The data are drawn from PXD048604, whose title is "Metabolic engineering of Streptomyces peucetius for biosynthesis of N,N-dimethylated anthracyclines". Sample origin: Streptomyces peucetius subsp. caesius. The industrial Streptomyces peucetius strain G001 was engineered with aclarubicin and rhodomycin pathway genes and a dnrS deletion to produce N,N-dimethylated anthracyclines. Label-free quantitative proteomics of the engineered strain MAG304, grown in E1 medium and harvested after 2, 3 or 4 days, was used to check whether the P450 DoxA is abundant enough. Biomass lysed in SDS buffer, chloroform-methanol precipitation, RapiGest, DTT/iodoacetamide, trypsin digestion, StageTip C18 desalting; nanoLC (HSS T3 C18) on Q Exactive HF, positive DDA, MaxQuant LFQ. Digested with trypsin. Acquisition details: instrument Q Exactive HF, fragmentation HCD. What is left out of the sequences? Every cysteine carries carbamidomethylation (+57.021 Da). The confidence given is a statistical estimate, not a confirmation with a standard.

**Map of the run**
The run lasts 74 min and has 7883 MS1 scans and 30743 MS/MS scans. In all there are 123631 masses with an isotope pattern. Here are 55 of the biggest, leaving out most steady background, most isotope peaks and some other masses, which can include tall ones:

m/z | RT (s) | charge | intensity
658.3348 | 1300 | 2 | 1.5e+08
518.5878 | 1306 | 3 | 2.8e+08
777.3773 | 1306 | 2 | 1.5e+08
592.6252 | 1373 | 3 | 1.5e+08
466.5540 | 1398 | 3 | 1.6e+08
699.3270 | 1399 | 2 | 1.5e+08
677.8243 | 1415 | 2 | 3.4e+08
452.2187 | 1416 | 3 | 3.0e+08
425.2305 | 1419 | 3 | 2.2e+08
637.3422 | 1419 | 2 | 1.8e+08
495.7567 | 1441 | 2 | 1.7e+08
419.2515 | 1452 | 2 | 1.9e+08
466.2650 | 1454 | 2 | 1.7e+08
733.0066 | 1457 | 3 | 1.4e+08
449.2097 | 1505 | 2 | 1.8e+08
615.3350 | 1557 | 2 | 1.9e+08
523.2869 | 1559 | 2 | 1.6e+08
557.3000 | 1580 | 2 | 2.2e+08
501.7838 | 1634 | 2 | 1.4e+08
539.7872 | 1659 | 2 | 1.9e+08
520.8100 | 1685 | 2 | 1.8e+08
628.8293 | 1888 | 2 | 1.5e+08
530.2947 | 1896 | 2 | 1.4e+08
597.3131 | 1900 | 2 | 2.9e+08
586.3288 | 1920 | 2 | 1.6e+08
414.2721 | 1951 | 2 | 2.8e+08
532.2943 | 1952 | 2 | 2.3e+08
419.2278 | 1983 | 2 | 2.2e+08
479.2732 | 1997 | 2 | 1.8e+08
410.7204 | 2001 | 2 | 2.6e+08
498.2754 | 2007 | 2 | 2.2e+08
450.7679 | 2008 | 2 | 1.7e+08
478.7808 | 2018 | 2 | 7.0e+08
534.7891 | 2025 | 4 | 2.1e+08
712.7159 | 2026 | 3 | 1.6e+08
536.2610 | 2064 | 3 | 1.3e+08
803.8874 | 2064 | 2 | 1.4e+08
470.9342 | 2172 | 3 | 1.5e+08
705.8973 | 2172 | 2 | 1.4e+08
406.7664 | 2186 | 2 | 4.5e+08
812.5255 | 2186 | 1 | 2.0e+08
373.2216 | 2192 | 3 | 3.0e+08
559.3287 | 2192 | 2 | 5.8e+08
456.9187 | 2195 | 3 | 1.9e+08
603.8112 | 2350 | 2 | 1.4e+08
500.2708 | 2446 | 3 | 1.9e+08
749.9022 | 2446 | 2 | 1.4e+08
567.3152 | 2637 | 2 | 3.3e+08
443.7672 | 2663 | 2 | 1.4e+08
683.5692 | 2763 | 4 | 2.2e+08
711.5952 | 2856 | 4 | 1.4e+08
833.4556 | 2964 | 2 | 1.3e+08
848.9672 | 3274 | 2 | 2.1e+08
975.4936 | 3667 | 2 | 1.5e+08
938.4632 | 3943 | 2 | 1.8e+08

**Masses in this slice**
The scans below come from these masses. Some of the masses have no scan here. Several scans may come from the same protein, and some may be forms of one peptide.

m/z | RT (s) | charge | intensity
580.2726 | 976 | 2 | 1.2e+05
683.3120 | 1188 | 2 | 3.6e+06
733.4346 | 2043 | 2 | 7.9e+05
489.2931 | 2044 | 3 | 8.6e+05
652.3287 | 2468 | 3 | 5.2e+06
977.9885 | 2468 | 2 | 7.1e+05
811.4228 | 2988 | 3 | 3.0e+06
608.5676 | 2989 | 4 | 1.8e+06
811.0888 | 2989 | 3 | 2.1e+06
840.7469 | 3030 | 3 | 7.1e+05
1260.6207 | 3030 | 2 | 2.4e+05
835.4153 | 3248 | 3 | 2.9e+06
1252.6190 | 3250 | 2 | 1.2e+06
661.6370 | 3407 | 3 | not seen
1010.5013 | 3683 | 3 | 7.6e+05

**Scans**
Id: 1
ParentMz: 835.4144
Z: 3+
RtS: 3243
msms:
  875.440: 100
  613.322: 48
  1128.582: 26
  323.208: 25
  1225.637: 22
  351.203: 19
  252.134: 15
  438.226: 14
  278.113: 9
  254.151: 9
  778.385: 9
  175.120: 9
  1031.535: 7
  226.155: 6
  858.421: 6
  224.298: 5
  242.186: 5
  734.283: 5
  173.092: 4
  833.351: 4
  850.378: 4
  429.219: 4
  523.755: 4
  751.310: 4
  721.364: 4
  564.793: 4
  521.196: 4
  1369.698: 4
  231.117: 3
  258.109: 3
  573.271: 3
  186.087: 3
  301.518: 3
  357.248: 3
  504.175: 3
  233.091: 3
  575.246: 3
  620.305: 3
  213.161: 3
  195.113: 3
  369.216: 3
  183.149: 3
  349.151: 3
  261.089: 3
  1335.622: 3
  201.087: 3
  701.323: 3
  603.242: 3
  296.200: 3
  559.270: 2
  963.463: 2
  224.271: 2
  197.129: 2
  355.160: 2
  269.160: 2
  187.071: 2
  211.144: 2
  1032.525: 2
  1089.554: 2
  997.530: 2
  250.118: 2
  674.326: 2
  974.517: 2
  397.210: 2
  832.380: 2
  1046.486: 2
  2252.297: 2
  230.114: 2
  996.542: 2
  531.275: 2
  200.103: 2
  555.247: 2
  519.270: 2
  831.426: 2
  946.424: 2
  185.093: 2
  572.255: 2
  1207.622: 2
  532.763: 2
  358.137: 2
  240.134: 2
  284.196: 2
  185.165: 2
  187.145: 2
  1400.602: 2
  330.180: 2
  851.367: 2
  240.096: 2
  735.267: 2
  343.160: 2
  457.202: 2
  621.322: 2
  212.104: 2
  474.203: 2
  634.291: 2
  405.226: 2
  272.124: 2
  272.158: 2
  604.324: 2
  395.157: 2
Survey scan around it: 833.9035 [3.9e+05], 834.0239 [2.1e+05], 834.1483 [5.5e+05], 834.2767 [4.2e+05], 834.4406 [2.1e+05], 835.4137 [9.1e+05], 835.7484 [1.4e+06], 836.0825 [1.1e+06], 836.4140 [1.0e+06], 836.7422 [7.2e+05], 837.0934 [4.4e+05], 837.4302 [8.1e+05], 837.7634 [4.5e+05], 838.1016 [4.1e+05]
Suggested sequence: YNAGDVMVITAGSPPGVPGTTNMVR, near certain
Annotation:
173.092: int. TA
175.120: y1
185.093: int. SP
185.165: int. VI-CO
186.087: int. NA
195.113: int. PP
197.129: int. VP
212.104: int. TAG-H2O
213.161: int. VI
230.114: int. TAG
231.117: int. VM
250.118: a2
252.134: int. PPG
254.151: int. PGV
261.089: b2-NH3
272.124: int. GDV
278.113: b2
343.160: int. AGDV
349.151: b3
351.203: int. PPGV
358.137: int. NAGD
405.226: y3
429.219: y8-H2O++
438.226: y8++
504.175: b5-NH3
519.270: y4
521.196: b5
564.793: y11++
603.242: b6-NH3
604.324: y12-H2O++
613.322: y12++
721.364: y6
734.283: b7-NH3
751.310: b7
778.385: y7
832.380: b8-H2O
833.351: b8-NH3
850.378: b8
858.421: y8-NH3
875.440: y8
946.424: b9-NH3
963.463: b9
974.517: y9
1031.535: y10
1046.486: b10-H2O
1128.582: y11
1207.622: y12-H2O
1225.637: y12
1369.698: y14

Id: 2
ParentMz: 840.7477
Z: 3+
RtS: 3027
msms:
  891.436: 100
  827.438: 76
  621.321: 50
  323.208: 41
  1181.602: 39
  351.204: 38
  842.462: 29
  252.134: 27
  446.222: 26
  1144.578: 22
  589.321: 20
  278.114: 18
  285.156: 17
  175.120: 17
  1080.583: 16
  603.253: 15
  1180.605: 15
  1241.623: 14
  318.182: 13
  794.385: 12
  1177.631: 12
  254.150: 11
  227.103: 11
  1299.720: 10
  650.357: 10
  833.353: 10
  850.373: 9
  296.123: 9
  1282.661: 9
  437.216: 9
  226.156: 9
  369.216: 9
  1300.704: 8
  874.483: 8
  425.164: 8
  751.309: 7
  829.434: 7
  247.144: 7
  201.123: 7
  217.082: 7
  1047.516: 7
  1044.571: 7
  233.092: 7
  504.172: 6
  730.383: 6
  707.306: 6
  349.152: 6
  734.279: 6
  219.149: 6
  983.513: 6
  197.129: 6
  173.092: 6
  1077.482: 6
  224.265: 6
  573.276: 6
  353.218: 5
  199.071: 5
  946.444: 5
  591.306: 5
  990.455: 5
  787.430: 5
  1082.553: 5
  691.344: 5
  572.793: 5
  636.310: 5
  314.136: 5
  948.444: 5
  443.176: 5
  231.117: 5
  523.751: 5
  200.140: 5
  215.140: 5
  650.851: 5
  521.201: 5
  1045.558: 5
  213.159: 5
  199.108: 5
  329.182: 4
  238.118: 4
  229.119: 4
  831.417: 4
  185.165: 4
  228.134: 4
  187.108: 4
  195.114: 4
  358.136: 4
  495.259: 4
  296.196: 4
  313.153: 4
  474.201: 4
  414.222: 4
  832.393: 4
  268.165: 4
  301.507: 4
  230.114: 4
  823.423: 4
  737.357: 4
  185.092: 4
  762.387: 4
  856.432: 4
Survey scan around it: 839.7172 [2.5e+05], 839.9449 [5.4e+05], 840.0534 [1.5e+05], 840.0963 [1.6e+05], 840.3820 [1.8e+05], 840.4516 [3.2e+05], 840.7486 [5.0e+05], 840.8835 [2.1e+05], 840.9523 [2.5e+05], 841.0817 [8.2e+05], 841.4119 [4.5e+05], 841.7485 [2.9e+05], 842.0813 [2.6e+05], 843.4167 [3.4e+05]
Compared with scan 1, the neutral mass is about 16.00 Da heavier. Recurring here: scan 1's b2, b3, b5, b7, b8 and y1. Moved by the same mass, divided by the ion's charge: that scan's y6 to 737.357, y7 to 794.385, y8 to 891.436, y8++ to 446.222, y10 to 1047.516.
Suggested sequence: YNAGDVMVITAGSPPGVPGTTNM[Oxidation]VR, near certain
Annotation:
175.120: y1
230.114: int. TAG
252.134: int. PPG
254.150: int. PGV
278.114: b2
313.153: int. AGSP
349.152: b3
351.204: int. PPGV
358.136: int. NAGD
414.222: y8-CH4SO++
437.216: y8-H2O++
446.222: y8++
504.172: b5-NH3
521.201: b5
572.793: y11++
589.321: y12-CH4SO++
621.321: y12++
636.310: y5
730.383: y7-CH4SO
734.279: b7-NH3
737.357: y6
751.309: b7
794.385: y7
827.438: y8-CH4SO
833.353: b8-NH3
850.373: b8
891.436: y8
946.444: b9-NH3
1047.516: y10
1080.583: y11-CH4SO
1144.578: y11
1177.631: y12-CH4SO
1241.623: y12

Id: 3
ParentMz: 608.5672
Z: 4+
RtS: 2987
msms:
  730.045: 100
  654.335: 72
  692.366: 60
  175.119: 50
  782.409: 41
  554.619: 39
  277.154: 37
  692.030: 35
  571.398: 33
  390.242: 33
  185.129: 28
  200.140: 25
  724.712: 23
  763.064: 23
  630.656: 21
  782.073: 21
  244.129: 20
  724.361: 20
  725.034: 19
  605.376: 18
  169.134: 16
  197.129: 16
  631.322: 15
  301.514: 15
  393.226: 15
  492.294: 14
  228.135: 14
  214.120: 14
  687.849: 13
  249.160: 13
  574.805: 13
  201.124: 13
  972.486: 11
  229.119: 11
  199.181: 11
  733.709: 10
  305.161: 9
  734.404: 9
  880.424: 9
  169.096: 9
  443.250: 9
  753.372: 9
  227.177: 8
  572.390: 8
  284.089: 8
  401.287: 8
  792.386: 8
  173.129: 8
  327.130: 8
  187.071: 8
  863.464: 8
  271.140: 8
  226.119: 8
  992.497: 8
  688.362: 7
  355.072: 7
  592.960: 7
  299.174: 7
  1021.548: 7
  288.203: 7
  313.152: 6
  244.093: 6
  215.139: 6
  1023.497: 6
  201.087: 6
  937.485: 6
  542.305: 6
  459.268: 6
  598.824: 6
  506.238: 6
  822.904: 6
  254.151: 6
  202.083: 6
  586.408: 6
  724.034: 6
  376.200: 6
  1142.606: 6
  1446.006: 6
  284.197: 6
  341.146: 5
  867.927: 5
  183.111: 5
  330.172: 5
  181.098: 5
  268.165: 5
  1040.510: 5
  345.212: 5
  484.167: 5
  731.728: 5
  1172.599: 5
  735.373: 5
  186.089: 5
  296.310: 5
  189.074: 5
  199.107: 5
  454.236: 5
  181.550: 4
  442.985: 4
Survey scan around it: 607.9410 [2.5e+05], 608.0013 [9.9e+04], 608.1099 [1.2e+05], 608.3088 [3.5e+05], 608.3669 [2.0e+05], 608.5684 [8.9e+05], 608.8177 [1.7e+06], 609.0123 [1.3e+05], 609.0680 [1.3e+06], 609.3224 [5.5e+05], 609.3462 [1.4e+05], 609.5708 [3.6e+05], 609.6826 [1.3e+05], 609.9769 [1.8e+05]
Suggested sequence: SGVNLAIDRMPEREEEIVAFR, near certain
Annotation:
175.119: y1
185.129: int. LA
200.140: int. NL-CO
201.124: int. ID-CO
214.120: int. VN
226.119: b3-H2O
228.135: int. NL
229.119: int. ID
244.129: b3
271.140: int. GVN
284.197: int. IVA
299.174: int. NLA
305.161: y2-NH3
341.146: b4-NH3
376.200: y3-NH3
393.226: y3
454.236: b5-NH3
492.294: y4
554.619: y13+++
574.805: y9++
592.960: y14+++
605.376: y5
630.656: y15+++
654.335: y16+++
687.849: y11++
692.030: y17+++
692.366: y17+++ M+1
730.045: y18+++
753.372: y12++
763.064: y19+++
782.073: y20+++
782.409: y20+++ M+1
822.904: y13-NH3++
863.464: y7
880.424: y14-NH3++
972.486: y16-NH3++
992.497: y8
1040.510: b10-NH3
1172.599: y20++

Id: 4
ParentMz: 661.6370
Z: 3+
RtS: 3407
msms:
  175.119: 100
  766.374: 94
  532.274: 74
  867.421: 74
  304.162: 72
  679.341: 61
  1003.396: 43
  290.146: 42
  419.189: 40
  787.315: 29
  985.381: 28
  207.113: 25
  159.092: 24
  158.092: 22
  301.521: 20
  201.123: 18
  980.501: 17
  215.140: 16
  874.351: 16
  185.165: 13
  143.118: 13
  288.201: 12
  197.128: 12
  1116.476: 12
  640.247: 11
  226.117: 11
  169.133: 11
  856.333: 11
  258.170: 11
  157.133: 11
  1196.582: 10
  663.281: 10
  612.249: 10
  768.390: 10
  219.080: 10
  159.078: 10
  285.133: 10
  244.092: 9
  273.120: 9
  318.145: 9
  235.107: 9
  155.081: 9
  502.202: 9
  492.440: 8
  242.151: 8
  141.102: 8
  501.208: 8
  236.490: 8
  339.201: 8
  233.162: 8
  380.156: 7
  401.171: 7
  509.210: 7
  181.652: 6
Suggested sequence: MDQQHFSEITSFLEDR, near certain
Source protein: Uncharacterized protein (OGH68_04910, A0ABY6I4S1)
Annotation:
158.092: y1-NH3
175.119: y1
197.128: int. IT-H2O
207.113: int. FS-CO
215.140: int. IT
219.080: a2
235.107: int. FS
244.092: int. DQ
273.120: y2-NH3
285.133: int. HF
290.146: y2
419.189: y3
501.208: int. HFSE
502.202: b8++
509.210: int. DQQH
532.274: y4
640.247: b5
679.341: y5
766.374: y6
787.315: b6
856.333: b7-H2O
867.421: y7
874.351: b7
980.501: y8
985.381: b8-H2O
1003.396: b8
1116.476: b9
1196.582: y10

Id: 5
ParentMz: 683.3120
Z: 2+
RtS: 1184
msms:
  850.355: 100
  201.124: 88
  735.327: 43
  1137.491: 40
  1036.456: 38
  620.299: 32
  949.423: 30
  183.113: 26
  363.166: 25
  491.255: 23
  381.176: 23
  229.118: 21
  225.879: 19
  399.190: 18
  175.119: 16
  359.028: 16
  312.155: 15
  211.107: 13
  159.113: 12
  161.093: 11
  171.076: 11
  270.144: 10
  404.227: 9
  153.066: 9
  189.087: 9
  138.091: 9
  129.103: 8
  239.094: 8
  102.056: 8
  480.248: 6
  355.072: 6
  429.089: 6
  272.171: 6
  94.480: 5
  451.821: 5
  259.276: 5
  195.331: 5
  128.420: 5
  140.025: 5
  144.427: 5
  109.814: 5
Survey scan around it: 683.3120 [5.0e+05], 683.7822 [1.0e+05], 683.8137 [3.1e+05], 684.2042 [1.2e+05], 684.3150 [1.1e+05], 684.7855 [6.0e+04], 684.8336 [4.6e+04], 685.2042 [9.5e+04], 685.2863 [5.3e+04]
Suggested sequence: EVTSVDDESGTAR, near certain
Annotation:
102.056: a1
161.093: int. TS-CO
171.076: int. TS-H2O
175.119: y1
189.087: int. TS
201.124: a2
211.107: b2-H2O
229.118: b2
312.155: b3-H2O
399.190: b4-H2O
404.227: y4
491.255: y5
620.299: y6
735.327: y7
850.355: y8
949.423: y9
1036.456: y10

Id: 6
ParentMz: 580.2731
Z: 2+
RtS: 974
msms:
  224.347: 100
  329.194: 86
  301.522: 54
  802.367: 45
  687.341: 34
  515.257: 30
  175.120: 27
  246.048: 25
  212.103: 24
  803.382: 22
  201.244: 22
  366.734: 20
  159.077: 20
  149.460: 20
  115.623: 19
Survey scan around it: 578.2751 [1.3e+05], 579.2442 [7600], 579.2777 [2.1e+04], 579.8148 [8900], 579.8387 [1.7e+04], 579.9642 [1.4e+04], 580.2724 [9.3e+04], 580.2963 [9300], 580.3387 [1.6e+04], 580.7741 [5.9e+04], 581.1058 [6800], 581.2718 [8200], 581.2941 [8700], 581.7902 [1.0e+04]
Suggested sequence: GTAQDTAADGPR, near certain
Annotation:
159.077: b2
175.120: y1
212.103: b3-H2O
329.194: y3
515.257: y5
687.341: y7
802.367: y8

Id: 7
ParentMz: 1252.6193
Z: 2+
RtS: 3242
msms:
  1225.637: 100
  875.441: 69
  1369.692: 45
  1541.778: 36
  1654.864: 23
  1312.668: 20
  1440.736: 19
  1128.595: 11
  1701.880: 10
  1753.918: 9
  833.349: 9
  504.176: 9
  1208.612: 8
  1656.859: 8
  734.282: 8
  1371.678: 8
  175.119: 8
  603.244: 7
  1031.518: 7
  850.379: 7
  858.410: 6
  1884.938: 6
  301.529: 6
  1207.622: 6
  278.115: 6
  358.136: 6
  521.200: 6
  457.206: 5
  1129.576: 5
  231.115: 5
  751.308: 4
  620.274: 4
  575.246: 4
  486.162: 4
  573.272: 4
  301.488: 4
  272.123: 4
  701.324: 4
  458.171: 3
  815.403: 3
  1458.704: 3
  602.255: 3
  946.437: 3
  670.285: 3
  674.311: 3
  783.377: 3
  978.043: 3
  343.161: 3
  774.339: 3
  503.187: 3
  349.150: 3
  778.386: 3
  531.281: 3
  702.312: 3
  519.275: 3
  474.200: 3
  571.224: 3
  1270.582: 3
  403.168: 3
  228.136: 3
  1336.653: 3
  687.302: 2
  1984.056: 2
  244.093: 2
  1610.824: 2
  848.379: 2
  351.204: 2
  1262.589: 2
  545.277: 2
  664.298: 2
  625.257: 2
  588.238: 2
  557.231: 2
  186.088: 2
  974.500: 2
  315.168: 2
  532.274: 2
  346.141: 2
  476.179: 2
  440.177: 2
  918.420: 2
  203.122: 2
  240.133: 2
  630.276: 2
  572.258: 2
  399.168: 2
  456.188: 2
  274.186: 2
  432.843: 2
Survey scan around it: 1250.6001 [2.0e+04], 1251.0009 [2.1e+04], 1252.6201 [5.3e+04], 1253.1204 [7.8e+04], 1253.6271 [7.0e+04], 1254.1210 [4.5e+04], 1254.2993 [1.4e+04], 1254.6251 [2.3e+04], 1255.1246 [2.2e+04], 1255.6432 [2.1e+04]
The same neutral mass as scan 1, in a different charge state and at about the same time. Recurring here: that scan's y4, y7, y8, y9, y10, y11, y12 and y14.
Suggested sequence: YNAGDVMVITAGSPPGVPGTTNMVR, near certain
Annotation:
175.119: y1
186.088: int. NA
203.122: int. VM-CO
231.115: int. VM
244.093: int. AGD
272.123: int. GDV
274.186: y2
278.115: b2
343.161: int. AGDV
346.141: int. DVM
349.150: b3
351.204: int. PPGV
358.136: int. NAGD
403.168: int. GDVM
503.187: b5-H2O
504.176: b5-NH3
519.275: y4
521.200: b5
602.255: b6-H2O
603.244: b6-NH3
620.274: b6
734.282: b7-NH3
751.308: b7
778.386: y7
833.349: b8-NH3
850.379: b8
858.410: y8-NH3
875.441: y8
946.437: b9-NH3
974.500: y9
1031.518: y10
1128.595: y11
1207.622: y12-H2O
1208.612: y12-NH3
1225.637: y12
1262.589: b13-NH3
1312.668: y13
1369.692: y14
1440.736: y15
1541.778: y16
1654.864: y17
1753.918: y18
1884.938: b20
1984.056: y20

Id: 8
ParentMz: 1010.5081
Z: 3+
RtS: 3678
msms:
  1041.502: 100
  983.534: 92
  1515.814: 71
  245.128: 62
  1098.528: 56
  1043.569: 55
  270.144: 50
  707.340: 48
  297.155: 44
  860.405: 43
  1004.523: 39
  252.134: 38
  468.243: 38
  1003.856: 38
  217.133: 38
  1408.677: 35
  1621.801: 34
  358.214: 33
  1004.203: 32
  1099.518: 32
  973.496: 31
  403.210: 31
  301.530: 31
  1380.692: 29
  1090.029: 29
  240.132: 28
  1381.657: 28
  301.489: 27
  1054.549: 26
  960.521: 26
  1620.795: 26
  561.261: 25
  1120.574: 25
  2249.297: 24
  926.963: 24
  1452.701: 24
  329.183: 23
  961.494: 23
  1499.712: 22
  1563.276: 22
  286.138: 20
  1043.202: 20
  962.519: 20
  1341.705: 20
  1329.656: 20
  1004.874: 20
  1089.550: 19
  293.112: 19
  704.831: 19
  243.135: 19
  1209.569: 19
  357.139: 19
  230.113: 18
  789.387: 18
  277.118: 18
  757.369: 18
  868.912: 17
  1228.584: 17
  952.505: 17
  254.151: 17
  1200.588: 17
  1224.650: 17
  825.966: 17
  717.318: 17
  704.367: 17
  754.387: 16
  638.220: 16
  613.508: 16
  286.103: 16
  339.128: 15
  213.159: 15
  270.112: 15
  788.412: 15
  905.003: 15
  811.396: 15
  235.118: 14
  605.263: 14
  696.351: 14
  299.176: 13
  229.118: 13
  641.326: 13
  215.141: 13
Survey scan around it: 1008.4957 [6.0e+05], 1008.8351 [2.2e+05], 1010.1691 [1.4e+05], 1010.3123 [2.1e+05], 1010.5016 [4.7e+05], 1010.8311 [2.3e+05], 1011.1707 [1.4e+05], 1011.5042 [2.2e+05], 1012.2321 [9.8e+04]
Suggested sequence: DLGDALRGGADPAQAPAAGGFFIAVEGGDGAGK at M+1, very likely
Annotation:
229.118: b2
286.138: b3
561.261: y7
704.831: b15++
789.387: y9
860.405: y10
973.496: y11
1041.502: b11
1120.574: y12
1209.569: b13
1381.657: y15
1408.677: b15
1452.701: y16
1620.795: y18
1621.801: y18 M+1

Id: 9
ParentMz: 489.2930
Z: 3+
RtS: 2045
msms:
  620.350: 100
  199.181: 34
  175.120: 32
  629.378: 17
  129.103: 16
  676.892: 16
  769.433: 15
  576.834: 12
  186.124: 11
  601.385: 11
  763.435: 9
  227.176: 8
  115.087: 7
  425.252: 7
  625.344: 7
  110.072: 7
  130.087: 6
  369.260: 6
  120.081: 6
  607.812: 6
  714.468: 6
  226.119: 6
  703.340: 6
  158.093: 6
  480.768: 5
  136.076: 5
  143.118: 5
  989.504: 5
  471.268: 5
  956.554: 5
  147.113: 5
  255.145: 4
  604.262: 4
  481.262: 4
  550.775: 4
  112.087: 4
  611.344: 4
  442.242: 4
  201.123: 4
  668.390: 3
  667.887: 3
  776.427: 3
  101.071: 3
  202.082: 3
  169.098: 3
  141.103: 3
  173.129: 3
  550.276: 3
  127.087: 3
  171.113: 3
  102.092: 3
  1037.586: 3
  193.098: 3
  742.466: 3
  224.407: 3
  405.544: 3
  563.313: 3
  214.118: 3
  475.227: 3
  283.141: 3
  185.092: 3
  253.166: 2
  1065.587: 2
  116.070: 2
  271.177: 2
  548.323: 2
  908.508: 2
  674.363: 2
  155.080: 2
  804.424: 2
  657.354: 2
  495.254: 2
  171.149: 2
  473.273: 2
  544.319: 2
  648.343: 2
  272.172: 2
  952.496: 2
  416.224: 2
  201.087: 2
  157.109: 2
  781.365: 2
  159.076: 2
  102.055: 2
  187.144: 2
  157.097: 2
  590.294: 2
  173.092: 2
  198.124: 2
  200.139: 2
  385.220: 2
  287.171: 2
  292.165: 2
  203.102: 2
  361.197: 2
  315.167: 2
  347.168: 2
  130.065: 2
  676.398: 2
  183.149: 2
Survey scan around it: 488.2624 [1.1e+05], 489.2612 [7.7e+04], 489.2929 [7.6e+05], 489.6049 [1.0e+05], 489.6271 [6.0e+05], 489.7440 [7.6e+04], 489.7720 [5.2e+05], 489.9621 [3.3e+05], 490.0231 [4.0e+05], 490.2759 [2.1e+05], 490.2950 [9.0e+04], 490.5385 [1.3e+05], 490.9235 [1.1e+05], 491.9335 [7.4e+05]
Suggested sequence: LLSGGLRPQAGQLR, near certain
Annotation:
101.071: Imm-Q
112.087: Imm-R-NH3
143.118: int. GL-CO
157.109: y1-H2O
158.093: y1-NH3
171.113: int. GL
173.129: int. LS-CO
175.120: y1
198.124: int. PQ-CO
199.181: a2
201.123: int. LS
202.082: int. SGG
226.119: int. PQ
227.176: b2
271.177: y2-NH3
315.167: int. LSGG
385.220: y7++
544.319: y5
548.323: y10++
576.834: y11++
611.344: y12-H2O++
620.350: y12++
667.887: y13-H2O++
668.390: y13-H2O++ M+1
676.892: y13++
769.433: y7
908.508: y8-NH3

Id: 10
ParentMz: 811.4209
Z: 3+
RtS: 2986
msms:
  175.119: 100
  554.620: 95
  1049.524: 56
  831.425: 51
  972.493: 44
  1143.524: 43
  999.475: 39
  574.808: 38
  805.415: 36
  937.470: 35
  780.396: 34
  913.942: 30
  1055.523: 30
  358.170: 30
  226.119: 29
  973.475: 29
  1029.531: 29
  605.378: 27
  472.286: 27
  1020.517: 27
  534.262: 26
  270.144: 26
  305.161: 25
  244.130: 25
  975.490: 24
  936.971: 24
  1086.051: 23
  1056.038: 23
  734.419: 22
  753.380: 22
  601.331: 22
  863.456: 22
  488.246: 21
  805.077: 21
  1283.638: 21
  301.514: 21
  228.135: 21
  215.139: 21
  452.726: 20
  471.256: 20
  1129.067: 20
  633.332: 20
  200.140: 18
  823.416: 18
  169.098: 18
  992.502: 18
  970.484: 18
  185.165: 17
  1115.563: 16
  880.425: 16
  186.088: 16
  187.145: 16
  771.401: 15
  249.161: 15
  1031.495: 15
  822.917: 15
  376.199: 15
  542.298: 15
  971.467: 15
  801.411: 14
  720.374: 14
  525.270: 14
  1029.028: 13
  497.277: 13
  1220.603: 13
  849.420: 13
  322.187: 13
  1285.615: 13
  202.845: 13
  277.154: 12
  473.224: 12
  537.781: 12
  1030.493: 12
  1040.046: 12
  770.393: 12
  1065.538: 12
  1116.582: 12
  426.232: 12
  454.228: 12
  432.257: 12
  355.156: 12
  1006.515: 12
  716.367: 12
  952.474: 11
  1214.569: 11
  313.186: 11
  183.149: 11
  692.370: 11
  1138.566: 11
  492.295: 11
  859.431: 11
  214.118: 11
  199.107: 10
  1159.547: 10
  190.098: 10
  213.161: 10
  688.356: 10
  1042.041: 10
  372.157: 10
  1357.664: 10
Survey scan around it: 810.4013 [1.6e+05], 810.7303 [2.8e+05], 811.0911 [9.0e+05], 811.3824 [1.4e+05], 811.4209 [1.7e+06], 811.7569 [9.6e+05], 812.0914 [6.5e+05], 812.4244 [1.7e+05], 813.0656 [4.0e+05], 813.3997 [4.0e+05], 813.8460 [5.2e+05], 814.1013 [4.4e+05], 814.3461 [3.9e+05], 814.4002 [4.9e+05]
Suggested sequence: SGVNLAIDRMPEREEEIVAFR at M+1, near certain
Annotation:
175.119: y1
185.165: int. IV-CO
200.140: int. NL-CO
213.161: int. IV
214.118: int. VN
226.119: b3-H2O
228.135: int. NL
244.130: b3
305.161: y2-NH3
322.187: y2
358.170: b4
376.199: y3-NH3
454.228: b5-NH3
471.256: b5
488.246: y8-NH3++
492.295: y4
525.270: b6-NH3
542.298: b6
574.808: y9++
605.378: y5
720.374: b13++
734.419: y6
753.380: y12++
770.393: b8
771.401: b8 M+1
805.077: precursor-H2O+++
805.415: precursor-NH3+++
822.917: y13-NH3++
823.416: y13-NH3++ M+1
831.425: y13++
849.420: b15++
863.456: y7
880.425: y14-NH3++
913.942: b16++
936.971: y15-NH3++
937.470: y15-NH3++ M+1
970.484: b17++
972.493: y16-NH3++
975.490: y8-NH3
992.502: y8
1029.028: y17-NH3++
1029.531: y17-NH3++ M+1
1055.523: b19++
1086.051: y18-NH3++
1129.067: b20++
1283.638: b12
1357.664: y11-NH3

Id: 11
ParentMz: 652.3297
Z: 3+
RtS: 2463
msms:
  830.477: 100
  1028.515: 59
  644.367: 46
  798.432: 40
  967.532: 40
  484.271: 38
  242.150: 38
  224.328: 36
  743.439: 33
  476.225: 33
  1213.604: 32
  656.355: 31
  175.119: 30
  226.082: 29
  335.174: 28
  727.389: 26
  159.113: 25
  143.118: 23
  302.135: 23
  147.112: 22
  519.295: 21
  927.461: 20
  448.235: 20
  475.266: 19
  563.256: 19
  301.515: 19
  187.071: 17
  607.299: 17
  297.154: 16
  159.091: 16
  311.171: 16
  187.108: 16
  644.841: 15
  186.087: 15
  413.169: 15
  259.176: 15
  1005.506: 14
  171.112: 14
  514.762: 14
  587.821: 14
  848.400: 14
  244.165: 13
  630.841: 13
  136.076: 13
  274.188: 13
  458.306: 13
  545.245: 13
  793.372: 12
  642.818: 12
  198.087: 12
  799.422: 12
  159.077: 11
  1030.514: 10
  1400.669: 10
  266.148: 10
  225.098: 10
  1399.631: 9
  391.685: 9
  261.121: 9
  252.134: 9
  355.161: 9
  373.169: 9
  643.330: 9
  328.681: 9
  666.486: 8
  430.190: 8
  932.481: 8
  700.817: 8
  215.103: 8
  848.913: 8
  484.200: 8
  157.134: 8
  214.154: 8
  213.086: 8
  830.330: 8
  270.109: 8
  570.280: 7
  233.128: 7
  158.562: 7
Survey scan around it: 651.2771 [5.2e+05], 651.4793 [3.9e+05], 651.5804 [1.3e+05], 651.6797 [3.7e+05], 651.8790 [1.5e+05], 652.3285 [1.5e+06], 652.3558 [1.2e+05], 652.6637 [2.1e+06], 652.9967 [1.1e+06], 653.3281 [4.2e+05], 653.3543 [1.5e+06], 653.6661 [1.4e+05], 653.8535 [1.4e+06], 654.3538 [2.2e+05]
Suggested sequence: AGIQSVDAGQTEAAHALGMK, near certain
Annotation:
147.112: y1
214.154: a3
242.150: b3
302.135: int. SVD
328.681: y6++
335.174: y3
373.169: int. SVDA
430.190: int. QSVD
514.762: y10++
519.295: y5
570.280: y11-NH3++
607.299: y12++
642.818: y13++
656.355: y6
727.389: y7
793.372: y16++
798.432: y8
848.400: y17-H2O++
848.913: y17-NH3++
927.461: b10
1028.515: b11
1213.604: y12

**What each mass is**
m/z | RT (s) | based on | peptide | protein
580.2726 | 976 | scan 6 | GTAQDTAADGPR | -
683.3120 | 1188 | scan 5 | EVTSVDDESGTAR | -
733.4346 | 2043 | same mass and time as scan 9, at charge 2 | LLSGGLRPQAGQLR | -
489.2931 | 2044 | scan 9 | LLSGGLRPQAGQLR | -
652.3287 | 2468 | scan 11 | AGIQSVDAGQTEAAHALGMK | -
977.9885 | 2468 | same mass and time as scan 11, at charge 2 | AGIQSVDAGQTEAAHALGMK | -
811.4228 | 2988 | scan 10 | SGVNLAIDRMPEREEEIVAFR at M+1 | -
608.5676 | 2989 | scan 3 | SGVNLAIDRMPEREEEIVAFR | -
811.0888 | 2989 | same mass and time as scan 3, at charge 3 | SGVNLAIDRMPEREEEIVAFR | -
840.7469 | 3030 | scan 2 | YNAGDVMVITAGSPPGVPGTTNM[Oxidation]VR | -
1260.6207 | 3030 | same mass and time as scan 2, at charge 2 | YNAGDVMVITAGSPPGVPGTTNM[Oxidation]VR | -
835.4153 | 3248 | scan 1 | YNAGDVMVITAGSPPGVPGTTNMVR | -
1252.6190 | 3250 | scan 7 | YNAGDVMVITAGSPPGVPGTTNMVR | -
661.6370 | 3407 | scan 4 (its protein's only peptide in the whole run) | MDQQHFSEITSFLEDR | Uncharacterized protein (A0ABY6I4S1) (rests on one peptide)
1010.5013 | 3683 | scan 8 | DLGDALRGGADPAQAPAAGGFFIAVEGGDGAGK at M+1 | -